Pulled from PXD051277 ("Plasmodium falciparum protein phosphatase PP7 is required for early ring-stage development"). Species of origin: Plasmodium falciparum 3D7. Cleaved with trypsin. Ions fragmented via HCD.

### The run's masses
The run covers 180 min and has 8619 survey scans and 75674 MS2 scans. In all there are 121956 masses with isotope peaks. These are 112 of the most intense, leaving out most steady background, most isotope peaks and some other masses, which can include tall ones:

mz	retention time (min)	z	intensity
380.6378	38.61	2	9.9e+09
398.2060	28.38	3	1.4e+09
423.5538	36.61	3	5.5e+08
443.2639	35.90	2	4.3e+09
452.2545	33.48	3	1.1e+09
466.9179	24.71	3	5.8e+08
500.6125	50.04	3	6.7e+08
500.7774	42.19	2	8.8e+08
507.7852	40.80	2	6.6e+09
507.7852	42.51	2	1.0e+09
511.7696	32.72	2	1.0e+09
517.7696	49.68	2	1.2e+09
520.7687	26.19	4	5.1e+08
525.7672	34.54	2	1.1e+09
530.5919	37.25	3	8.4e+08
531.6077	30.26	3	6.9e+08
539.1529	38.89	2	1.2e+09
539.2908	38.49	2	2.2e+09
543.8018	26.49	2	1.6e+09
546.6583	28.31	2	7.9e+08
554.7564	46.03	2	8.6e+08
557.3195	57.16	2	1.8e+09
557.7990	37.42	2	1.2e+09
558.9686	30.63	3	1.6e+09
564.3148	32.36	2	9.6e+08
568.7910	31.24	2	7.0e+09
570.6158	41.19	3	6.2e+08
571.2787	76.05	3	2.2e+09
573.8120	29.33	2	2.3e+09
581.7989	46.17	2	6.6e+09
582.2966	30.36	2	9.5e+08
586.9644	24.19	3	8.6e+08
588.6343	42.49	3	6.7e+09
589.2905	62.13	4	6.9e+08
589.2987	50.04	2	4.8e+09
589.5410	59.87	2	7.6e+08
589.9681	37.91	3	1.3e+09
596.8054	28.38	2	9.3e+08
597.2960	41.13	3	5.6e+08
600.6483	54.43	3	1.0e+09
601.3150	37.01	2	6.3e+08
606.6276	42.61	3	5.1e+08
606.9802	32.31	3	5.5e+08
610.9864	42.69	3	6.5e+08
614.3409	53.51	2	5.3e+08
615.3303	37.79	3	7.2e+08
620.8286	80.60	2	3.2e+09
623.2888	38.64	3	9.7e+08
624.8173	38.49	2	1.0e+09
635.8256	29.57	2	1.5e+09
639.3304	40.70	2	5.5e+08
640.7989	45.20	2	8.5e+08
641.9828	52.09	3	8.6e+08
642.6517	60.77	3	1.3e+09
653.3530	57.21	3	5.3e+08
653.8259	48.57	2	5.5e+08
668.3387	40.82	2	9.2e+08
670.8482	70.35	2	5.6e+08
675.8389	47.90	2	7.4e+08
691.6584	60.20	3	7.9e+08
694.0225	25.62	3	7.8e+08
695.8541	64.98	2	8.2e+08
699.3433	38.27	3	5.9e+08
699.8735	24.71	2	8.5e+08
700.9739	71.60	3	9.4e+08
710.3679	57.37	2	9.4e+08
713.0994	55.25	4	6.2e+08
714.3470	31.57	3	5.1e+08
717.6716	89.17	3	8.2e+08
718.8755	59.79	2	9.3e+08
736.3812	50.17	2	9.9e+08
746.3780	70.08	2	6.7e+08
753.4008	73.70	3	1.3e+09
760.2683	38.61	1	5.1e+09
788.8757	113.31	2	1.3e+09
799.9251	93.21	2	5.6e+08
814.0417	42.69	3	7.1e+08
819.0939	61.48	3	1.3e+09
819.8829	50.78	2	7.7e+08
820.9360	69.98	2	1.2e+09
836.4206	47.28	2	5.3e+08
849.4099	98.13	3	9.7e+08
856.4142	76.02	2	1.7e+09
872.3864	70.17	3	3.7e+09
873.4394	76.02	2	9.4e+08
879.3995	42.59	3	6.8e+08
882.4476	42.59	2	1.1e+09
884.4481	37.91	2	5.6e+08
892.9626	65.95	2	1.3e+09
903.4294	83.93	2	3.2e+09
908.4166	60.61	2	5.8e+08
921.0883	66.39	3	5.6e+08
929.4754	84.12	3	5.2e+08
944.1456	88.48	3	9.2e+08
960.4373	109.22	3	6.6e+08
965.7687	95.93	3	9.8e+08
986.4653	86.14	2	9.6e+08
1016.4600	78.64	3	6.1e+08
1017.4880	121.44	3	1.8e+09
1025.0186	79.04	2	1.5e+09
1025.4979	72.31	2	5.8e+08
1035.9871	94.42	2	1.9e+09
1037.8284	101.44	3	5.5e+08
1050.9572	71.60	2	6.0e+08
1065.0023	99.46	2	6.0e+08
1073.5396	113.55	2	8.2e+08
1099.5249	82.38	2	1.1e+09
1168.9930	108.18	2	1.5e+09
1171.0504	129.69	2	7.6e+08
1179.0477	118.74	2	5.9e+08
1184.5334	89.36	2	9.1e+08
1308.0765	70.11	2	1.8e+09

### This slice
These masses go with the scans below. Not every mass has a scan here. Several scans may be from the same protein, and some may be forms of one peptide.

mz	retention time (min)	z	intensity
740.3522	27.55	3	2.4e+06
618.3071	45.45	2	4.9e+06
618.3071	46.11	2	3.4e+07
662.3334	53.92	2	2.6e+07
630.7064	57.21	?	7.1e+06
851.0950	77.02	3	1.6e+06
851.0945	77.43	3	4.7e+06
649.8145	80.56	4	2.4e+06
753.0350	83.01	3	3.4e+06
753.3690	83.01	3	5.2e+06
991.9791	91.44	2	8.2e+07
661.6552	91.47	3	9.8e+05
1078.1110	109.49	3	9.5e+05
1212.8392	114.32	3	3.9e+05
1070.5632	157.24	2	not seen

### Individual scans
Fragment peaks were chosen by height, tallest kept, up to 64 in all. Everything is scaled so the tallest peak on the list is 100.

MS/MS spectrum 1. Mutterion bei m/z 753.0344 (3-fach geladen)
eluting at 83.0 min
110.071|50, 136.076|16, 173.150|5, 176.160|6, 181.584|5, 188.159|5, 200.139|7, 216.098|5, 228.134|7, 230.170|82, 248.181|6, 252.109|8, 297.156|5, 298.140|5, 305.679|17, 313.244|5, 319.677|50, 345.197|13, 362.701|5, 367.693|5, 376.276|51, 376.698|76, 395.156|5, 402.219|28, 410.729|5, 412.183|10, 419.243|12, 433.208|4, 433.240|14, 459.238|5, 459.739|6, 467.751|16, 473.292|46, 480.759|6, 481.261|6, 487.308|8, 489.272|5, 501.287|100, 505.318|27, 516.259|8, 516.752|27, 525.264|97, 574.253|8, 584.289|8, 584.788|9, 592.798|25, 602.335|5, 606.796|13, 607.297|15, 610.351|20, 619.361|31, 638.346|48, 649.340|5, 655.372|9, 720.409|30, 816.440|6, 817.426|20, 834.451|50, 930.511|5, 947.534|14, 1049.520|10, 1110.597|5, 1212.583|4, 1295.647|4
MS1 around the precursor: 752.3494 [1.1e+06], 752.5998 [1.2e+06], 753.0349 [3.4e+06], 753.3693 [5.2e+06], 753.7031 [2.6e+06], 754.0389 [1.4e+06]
Putative peptide: [TMT6plex]-DGVHNIS[Phospho]DYINTNEK[TMT6plex] [secure, 99%]
Marked peaks:
mz,ion
376.276,y1
505.318,y2
619.361,y3
720.409,y4
834.451,y5
947.534,y6
1110.597,y7
345.197,b1
402.219,b2
501.287,b3
638.346,b4
319.677,b4^2
376.698,b5^2
433.240,b6^2
574.253,b8^2
487.308,y2-18
602.335,y3-17
816.440,y5-18
817.426,y5-17
930.511,y6-17
367.693,b5-18^2
467.751,b7-98^2
1049.520,b8-98
525.264,b8-98^2
1212.583,b9-98
606.796,b9-98^2
473.292,a3
610.351,a4
200.139,int(NI-28)
216.098,int(NT)
228.134,int(NI)
252.109,int(HN)
110.071,immonium H
136.076,immonium Y
230.170,intact tag
607.297,b9-98^2 iso1

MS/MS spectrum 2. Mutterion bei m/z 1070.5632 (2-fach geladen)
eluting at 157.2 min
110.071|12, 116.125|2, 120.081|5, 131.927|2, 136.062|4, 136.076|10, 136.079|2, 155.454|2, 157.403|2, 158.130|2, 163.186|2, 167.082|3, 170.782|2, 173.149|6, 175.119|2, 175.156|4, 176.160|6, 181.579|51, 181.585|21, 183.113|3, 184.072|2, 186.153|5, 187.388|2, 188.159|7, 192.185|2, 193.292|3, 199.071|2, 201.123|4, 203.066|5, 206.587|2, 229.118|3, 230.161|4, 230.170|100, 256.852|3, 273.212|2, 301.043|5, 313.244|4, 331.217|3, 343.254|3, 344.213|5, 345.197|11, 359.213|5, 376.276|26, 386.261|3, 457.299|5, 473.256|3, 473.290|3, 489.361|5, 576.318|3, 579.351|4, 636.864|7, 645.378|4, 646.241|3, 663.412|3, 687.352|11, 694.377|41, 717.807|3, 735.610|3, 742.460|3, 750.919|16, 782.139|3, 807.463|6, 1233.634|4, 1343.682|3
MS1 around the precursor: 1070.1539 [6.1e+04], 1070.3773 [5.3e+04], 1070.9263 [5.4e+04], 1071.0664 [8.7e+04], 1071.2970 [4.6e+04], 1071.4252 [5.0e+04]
Putative peptide: unknown

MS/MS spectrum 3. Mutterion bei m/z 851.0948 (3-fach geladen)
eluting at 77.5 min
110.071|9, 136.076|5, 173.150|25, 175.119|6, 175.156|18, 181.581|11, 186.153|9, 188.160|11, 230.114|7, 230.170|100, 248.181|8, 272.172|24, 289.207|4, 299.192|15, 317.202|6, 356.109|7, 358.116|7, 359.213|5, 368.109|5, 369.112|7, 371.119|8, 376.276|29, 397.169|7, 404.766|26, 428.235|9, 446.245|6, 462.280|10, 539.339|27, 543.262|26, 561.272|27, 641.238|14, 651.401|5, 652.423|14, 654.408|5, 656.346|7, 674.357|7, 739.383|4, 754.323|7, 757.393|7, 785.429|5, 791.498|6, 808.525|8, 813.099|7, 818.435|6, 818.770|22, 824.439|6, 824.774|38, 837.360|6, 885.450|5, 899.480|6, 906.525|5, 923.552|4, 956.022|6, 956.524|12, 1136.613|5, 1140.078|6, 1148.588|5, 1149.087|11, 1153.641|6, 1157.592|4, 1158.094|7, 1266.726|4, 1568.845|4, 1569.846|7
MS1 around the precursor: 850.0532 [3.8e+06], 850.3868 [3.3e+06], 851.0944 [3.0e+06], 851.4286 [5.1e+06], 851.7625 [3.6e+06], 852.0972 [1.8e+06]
Putative peptide: [TMT6plex]-S[Phospho]EDITQSNTLTEDRIYK[TMT6plex] [secure, 99%]
Marked peaks:
mz,ion
376.276,y1
539.339,y2
652.423,y3
808.525,y4
404.766,y4^2
923.552,y5
462.280,y5^2
1153.641,y7
1266.726,y8
1568.845,y11
899.480,y13^2
956.022,y14^2
397.169,b1
641.238,b3
754.323,b4
791.498,y4-17
906.525,y5-17
1136.613,y7-17
428.235,b2-98
543.262,b3-98
656.346,b4-98
757.393,b5-98
837.360,b5-18
885.450,b6-98
818.435,prec-98^3
136.076,immonium Y
230.170,intact tag
956.524,y14^2 iso1
1569.846,y11 iso1

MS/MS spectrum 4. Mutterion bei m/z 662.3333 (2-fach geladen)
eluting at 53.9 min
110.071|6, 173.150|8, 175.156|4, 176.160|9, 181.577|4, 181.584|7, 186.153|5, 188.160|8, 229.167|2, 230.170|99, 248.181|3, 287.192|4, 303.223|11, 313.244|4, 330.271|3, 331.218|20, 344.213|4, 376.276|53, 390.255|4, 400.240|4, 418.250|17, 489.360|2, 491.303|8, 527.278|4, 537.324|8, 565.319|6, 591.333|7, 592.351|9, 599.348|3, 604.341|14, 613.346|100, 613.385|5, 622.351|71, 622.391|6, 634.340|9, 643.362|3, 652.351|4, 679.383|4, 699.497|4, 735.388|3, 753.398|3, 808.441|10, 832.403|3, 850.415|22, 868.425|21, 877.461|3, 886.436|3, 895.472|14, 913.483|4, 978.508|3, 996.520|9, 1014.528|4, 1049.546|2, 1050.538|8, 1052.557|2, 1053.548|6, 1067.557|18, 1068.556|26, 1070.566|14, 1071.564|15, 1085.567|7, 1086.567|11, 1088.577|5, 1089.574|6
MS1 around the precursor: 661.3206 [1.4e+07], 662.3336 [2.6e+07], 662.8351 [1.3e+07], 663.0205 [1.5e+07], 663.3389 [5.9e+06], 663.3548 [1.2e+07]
Putative peptide: [TMT6plex]-TSFS[Phospho]TDK[TMT6plex] [probable, 85%]; or [TMT6plex]-TSFST[Phospho]DK[TMT6plex] [outside chance, 10%]
Marked peaks for the first candidate:
mz,ion
376.276,y1
491.303,y2
592.351,y3
331.218,b1
418.250,b2
565.319,b3
808.441,y5-98
895.472,y6-98
400.240,b2-18
634.340,b4-98
735.388,b5-98
850.415,b6-98
303.223,a1
390.255,a2
537.324,a3
613.346,prec-98^2
230.170,intact tag

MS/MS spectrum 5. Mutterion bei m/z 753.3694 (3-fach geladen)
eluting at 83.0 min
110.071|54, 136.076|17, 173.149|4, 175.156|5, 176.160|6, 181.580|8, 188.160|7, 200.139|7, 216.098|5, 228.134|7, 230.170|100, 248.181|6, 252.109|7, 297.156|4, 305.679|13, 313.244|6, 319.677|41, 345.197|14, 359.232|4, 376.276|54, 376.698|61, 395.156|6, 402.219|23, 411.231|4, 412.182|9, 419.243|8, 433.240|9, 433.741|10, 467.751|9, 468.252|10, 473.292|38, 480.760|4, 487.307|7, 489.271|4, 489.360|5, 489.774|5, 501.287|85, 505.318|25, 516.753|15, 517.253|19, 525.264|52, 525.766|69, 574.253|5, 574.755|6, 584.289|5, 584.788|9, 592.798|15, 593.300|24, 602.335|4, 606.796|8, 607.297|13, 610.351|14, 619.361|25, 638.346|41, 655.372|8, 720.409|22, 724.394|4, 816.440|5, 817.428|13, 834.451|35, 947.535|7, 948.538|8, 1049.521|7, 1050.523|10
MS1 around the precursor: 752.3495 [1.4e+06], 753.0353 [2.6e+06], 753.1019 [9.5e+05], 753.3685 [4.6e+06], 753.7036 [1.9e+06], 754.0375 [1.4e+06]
Putative peptide: [TMT6plex]-DGVHNIS[Phospho]DYINTNEK[TMT6plex] with an M+1 precursor [secure, 99%]
Marked peaks:
mz,ion
376.276,y1
505.318,y2
619.361,y3
720.409,y4
834.451,y5
947.535,y6
345.197,b1
402.219,b2
501.287,b3
638.346,b4
319.677,b4^2
376.698,b5^2
433.240,b6^2
574.253,b8^2
487.307,y2-18
602.335,y3-17
816.440,y5-18
817.428,y5-17
467.751,b7-98^2
1049.521,b8-98
525.264,b8-98^2
606.796,b9-98^2
473.292,a3
610.351,a4
200.139,int(NI-28)
216.098,int(NT)
228.134,int(NI)
252.109,int(HN)
110.071,immonium H
136.076,immonium Y
230.170,intact tag
433.741,b6^2 iso1
468.252,b7-98^2 iso1
525.766,b8-98^2 iso1
574.755,b8^2 iso1
607.297,b9-98^2 iso1
948.538,y6 iso1
1050.523,b8-98 iso1

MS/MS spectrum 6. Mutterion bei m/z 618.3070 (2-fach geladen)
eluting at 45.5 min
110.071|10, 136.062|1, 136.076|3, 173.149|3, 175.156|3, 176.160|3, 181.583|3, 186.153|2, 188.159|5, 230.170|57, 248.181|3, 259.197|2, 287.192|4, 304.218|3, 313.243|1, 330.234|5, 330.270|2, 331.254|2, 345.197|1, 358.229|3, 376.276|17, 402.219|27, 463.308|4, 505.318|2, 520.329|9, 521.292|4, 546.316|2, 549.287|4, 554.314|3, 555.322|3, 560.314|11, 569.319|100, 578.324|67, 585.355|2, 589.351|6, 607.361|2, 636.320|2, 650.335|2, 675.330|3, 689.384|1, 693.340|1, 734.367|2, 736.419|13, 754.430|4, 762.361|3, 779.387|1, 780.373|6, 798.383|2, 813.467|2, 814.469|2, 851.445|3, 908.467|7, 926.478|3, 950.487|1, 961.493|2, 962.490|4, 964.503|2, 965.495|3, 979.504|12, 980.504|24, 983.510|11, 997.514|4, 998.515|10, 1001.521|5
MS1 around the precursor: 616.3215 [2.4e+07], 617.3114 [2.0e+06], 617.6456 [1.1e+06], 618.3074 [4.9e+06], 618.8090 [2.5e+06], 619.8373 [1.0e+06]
Putative peptide: [TMT6plex]-GDFS[Phospho]GSK[TMT6plex] [probable, 95%]
Marked peaks:
mz,ion
376.276,y1
463.308,y2
520.329,y3
287.192,b1
402.219,b2
549.287,b3
589.351,y4-98
736.419,y5-98
851.445,y6-98
675.330,b5-98
762.361,b6-98
259.197,a1
521.292,a3
569.319,prec-98^2
230.170,intact tag

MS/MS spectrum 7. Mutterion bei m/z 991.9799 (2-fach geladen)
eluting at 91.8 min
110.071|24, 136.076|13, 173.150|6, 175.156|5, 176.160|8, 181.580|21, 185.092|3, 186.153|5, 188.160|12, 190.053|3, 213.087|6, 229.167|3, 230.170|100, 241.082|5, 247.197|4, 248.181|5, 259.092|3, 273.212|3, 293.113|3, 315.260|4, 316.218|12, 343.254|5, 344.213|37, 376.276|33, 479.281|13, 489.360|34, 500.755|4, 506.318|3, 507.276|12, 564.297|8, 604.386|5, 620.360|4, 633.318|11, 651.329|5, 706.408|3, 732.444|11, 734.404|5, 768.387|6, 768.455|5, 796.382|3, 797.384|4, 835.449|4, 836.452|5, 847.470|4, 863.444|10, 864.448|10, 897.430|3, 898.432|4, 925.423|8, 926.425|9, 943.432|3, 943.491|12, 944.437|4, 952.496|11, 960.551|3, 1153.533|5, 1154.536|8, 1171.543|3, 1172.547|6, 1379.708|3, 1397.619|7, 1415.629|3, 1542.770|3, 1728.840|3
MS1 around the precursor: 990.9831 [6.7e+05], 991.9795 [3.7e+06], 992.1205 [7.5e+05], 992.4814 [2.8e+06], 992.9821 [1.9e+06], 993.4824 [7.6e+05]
Putative peptide: [TMT6plex]-NYGS[Phospho]YEIDQDIK[TMT6plex] [secure, 99%]
Marked peaks:
mz,ion
376.276,y1
489.360,y2
604.386,y3
732.444,y4
847.470,y5
960.551,y6
344.213,b1
507.276,b2
564.297,b3
633.318,b4-98
796.382,b5-98
925.423,b6-98
1153.533,b8-98
316.218,a1
479.281,a2
136.076,immonium Y
230.170,intact tag
926.425,b6-98 iso1

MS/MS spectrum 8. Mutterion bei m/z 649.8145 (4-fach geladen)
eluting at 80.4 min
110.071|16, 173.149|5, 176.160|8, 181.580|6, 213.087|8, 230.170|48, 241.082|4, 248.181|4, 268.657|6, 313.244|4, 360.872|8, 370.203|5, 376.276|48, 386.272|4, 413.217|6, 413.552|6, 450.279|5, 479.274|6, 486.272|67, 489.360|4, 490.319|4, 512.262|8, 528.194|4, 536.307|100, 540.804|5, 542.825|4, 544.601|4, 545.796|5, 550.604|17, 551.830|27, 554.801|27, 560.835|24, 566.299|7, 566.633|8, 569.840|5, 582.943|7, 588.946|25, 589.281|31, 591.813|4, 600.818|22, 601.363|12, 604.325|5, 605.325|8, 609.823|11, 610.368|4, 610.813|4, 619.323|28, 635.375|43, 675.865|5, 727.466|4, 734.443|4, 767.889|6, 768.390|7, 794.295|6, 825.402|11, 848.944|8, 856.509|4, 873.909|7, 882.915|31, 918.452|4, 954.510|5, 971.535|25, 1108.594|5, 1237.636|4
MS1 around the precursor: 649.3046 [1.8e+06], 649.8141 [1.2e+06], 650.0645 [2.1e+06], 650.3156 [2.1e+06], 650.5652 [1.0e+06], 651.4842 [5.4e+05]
Putative peptide: [TMT6plex]-RVLEEDHEIS[Phospho]DDDVVC[Carbamidomethyl]K[TMT6plex] [secure, 99%]
Marked peaks:
mz,ion
376.276,y1
536.307,y2
268.657,y2^2
635.375,y3
734.443,y4
386.272,b1
727.466,b4
856.509,b5
971.535,b6
486.272,b6^2
1108.594,b7
554.801,b7^2
370.203,b7^3
1237.636,b8
619.323,b8^2
413.217,b8^3
675.865,b9^2
954.510,b6-17
545.796,b7-18^2
610.813,b8-17^2
767.889,b11-98^2
825.402,b12-98^2
882.915,b13-98^2
110.071,immonium H
230.170,intact tag
413.552,b8^3 iso1
768.390,b11-98^2 iso1

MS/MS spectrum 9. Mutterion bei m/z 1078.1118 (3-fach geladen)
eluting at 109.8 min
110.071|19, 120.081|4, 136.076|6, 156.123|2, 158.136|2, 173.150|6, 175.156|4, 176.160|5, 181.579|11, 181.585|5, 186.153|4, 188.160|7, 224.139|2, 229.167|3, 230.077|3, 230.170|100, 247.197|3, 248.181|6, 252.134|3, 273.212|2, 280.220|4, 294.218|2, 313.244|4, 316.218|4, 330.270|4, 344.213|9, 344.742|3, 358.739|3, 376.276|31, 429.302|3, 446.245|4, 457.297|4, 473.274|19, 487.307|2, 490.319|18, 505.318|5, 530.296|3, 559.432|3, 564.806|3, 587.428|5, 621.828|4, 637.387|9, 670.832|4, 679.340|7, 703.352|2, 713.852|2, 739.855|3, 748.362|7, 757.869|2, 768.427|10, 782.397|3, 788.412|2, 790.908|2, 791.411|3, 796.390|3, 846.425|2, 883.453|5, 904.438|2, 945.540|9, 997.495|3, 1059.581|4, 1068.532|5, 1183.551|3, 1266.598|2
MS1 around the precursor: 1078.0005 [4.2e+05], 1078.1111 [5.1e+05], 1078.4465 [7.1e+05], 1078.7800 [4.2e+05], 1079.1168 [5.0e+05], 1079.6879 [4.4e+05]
Putative peptide: [TMT6plex]-K[TMT6plex]ENDNS[Phospho]NDS[Phospho]S[Phospho]LM[Oxidation]DANDMFNK[TMT6plex] [secure, 99%]
Marked peaks:
mz,ion
376.276,y1
490.319,y2
637.387,y3
768.427,y4
883.453,y5
997.495,y6
1068.532,y7
1183.551,y8
587.428,b1
294.218,b1^2
358.739,b2^2
945.540,b4
473.274,b4^2
1059.581,b5
530.296,b5^2
1266.598,y9-64
564.806,b6-98^2
621.828,b7-98^2
679.340,b8-98^2
559.432,a1
120.081,immonium F
230.170,intact tag

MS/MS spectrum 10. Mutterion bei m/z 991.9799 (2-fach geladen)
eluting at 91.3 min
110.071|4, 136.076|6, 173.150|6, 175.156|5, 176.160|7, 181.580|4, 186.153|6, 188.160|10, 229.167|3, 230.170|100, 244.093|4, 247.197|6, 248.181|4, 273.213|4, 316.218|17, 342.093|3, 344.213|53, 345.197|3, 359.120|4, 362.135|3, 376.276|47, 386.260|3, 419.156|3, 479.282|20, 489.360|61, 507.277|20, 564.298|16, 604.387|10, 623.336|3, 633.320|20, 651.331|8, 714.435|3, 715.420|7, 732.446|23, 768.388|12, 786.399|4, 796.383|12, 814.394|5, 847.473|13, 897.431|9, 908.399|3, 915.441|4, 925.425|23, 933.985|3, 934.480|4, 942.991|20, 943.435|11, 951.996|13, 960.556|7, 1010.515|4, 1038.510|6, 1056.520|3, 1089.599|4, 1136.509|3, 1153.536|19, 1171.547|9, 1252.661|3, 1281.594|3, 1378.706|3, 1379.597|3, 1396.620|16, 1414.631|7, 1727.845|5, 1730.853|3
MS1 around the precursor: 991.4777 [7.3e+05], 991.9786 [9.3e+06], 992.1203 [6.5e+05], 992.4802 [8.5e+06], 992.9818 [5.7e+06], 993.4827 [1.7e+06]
The same precursor as scan 7. The peaks in common include scan 7's b2, b3, y1, y2, y3, y4, y5 and y6.
Putative peptide: [TMT6plex]-NYGS[Phospho]YEIDQDIK[TMT6plex] [secure, 99%]
Marked peaks:
mz,ion
376.276,y1
489.360,y2
604.387,y3
732.446,y4
847.473,y5
960.556,y6
1089.599,y7
1252.661,y8
344.213,b1
507.277,b2
564.298,b3
714.435,y4-18
715.420,y4-17
1378.706,y10-98
633.320,b4-98
796.383,b5-98
925.425,b6-98
1038.510,b7-98
1153.536,b8-98
1281.594,b9-98
1396.620,b10-98
316.218,a1
479.282,a2
942.991,prec-98^2
244.093,int(DQ)
359.120,int(DQD)
136.076,immonium Y
230.170,intact tag

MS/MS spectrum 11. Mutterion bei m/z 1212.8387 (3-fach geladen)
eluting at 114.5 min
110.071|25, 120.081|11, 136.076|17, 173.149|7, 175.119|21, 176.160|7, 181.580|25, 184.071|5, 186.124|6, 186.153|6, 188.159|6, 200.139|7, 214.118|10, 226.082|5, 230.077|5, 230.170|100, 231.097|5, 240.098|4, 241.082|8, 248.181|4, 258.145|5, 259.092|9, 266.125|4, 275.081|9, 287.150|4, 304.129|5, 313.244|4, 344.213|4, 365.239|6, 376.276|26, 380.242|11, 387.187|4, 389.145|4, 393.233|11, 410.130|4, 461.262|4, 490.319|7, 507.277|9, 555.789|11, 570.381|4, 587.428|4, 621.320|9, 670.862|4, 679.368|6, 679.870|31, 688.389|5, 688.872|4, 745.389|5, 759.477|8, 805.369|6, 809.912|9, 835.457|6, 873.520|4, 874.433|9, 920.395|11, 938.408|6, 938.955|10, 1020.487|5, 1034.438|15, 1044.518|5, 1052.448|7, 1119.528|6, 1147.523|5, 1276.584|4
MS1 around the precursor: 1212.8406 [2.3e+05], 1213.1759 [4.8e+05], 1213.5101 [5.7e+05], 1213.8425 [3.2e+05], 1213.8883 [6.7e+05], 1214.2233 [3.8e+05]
Putative peptide: [TMT6plex]-YNNS[Phospho]DDNIQQNC[Carbamidomethyl]NIQS[Phospho]NDEEFNIFRR [probable, 90%]
Marked peaks:
mz,ion
175.119,y1
555.789,y8^2
393.233,b1
507.277,b2
621.320,b3
461.262,y3-17
688.389,y5-17
835.457,y6-17
805.369,b5-98
920.395,b6-98
1034.438,b7-98
1147.523,b8-98
365.239,a1
120.081,immonium F
136.076,immonium Y
230.170,intact tag

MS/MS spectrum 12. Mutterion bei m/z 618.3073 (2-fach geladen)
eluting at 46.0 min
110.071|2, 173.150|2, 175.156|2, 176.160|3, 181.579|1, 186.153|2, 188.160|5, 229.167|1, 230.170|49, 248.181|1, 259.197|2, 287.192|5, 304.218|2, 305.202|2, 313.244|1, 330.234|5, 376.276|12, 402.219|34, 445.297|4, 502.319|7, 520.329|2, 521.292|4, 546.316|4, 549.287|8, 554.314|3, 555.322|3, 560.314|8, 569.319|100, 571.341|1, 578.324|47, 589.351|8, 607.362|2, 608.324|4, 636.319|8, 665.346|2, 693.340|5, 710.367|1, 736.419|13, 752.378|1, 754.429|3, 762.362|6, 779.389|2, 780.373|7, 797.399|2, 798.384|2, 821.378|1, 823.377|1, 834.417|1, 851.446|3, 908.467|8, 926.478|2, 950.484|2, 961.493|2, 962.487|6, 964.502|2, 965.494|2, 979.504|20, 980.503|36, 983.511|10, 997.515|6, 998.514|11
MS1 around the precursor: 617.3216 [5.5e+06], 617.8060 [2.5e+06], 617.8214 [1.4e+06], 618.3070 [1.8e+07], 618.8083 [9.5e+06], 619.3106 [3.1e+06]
The same precursor as scan 6. A modification may sit on another residue here, which would move the fragments between the two sites. Recurring here: that scan's b1, b2, b3 and y1.
Putative peptide: [TMT6plex]-GDFSGS[Phospho]K[TMT6plex] [secure, 98%]
Marked peaks:
mz,ion
376.276,y1
287.192,b1
402.219,b2
549.287,b3
636.319,b4
693.340,b5
445.297,y2-98
502.319,y3-98
589.351,y4-98
736.419,y5-98
851.446,y6-98
762.362,b6-98
259.197,a1
521.292,a3
608.324,a4
665.346,a5
569.319,prec-98^2
230.170,intact tag

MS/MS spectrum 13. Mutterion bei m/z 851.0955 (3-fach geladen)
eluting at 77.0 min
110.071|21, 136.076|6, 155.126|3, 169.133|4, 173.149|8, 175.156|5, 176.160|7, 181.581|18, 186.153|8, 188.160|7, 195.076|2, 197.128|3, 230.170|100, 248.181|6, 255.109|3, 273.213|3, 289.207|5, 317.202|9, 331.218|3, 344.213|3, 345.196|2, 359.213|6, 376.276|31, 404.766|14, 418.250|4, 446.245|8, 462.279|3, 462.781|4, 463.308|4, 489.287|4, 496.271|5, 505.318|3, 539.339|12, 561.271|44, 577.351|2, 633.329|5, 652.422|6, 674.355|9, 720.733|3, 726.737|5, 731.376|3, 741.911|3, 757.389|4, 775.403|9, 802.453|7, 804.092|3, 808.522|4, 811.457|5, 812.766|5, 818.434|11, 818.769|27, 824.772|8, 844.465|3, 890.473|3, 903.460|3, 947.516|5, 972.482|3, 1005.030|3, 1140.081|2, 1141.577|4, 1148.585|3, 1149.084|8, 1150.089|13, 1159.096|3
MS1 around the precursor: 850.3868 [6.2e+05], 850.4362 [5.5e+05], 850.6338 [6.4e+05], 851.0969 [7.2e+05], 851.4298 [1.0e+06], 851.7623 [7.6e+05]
The same precursor as scan 3. A modification may sit on another residue here, which would move the fragments between the two sites. The peaks in common include scan 3's y1, y2, y3, y4, y4^2 and y5^2.
Putative peptide: [TMT6plex]-SEDITQS[Phospho]NTLTEDRIYK[TMT6plex] [uncertain, 55%]; or [TMT6plex]-SEDITQSNT[Phospho]LTEDRIYK[TMT6plex] [outside chance, 25%]; or [TMT6plex]-SEDITQSNTLT[Phospho]EDRIYK[TMT6plex] [outside chance, 20%]
Marked peaks for the first candidate:
mz,ion
376.276,y1
539.339,y2
652.422,y3
808.522,y4
404.766,y4^2
462.279,y5^2
317.202,b1
446.245,b2
561.271,b3
674.355,b4
775.403,b5
903.460,b6
890.473,y13-98^2
757.389,b5-18
972.482,b7-98
289.207,a1
418.250,a2
818.434,prec-98^3
136.076,immonium Y
230.170,intact tag
818.769,prec-98^3 iso1

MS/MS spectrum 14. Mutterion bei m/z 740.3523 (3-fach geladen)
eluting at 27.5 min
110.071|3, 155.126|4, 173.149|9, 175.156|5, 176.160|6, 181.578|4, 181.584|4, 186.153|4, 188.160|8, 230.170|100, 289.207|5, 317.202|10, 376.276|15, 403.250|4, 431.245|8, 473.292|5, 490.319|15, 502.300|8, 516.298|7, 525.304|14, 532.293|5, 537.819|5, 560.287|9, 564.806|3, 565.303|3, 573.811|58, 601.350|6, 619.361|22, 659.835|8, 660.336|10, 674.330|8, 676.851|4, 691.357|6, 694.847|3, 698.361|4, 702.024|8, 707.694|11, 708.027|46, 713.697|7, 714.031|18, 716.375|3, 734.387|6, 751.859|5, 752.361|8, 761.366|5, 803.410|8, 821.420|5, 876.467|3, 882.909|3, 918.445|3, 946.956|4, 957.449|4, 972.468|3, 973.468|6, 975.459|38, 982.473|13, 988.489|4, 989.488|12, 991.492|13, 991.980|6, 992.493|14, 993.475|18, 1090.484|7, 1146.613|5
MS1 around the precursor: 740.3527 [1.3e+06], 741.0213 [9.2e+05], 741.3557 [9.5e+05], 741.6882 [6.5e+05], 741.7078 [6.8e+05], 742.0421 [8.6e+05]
Putative peptide: none found

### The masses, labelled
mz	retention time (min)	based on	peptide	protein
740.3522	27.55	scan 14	not assigned	-
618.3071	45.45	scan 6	[TMT6plex]-GDFS[Phospho]GSK[TMT6plex]	Pre-mRNA-splicing factor CWC24, putative (Q8IL33)
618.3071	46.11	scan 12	[TMT6plex]-GDFSGS[Phospho]K[TMT6plex]	Pre-mRNA-splicing factor CWC24, putative (Q8IL33)
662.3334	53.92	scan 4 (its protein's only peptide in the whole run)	[TMT6plex]-TSFS[Phospho]TDK[TMT6plex] (site uncertain)	HotDog ACOT-type domain-containing protein (O96259) (rests on one peptide)
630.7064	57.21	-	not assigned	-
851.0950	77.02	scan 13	[TMT6plex]-SEDITQS[Phospho]NTLTEDRIYK[TMT6plex] (site uncertain)	Pre-mRNA-splicing factor CWC24, putative (Q8IL33)
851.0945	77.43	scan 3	[TMT6plex]-S[Phospho]EDITQSNTLTEDRIYK[TMT6plex]	Pre-mRNA-splicing factor CWC24, putative (Q8IL33)
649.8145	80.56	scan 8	[TMT6plex]-RVLEEDHEIS[Phospho]DDDVVC[Carbamidomethyl]K[TMT6plex]	Pre-mRNA-splicing factor CWC24, putative (Q8IL33)
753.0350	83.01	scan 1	[TMT6plex]-DGVHNIS[Phospho]DYINTNEK[TMT6plex]	Uncharacterized protein (Q8IHV6)
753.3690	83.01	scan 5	[TMT6plex]-DGVHNIS[Phospho]DYINTNEK[TMT6plex] with an M+1 precursor	Uncharacterized protein (Q8IHV6)
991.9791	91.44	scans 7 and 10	[TMT6plex]-NYGS[Phospho]YEIDQDIK[TMT6plex]	Pre-mRNA-splicing factor CWC24, putative (Q8IL33)
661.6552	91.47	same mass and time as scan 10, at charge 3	[TMT6plex]-NYGS[Phospho]YEIDQDIK[TMT6plex]	Pre-mRNA-splicing factor CWC24, putative (Q8IL33)
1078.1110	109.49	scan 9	[TMT6plex]-K[TMT6plex]ENDNS[Phospho]NDS[Phospho]S[Phospho]LM[Oxidation]DANDMFNK[TMT6plex]	Pre-mRNA-splicing factor CWC24, putative (Q8IL33)
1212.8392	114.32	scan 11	[TMT6plex]-YNNS[Phospho]DDNIQQNC[Carbamidomethyl]NIQS[Phospho]NDEEFNIFRR	Uncharacterized protein (Q8IHV6)
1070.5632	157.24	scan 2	not assigned	-

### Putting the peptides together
- Scans 1, 5 and 11: 2 peptides of Uncharacterized protein (PF3D7_1140900, Q8IHV6). These scans cover residues 955-969 and 1528-1553 of its 1788 residues.
- Scans 3, 6, 7, 8, 9, 10, 12 and 13: 5 peptides of Pre-mRNA-splicing factor CWC24, putative (PF3D7_1443800, Q8IL33). These scans cover residues 42-61, 64-80 and 110-145 of its 408 residues.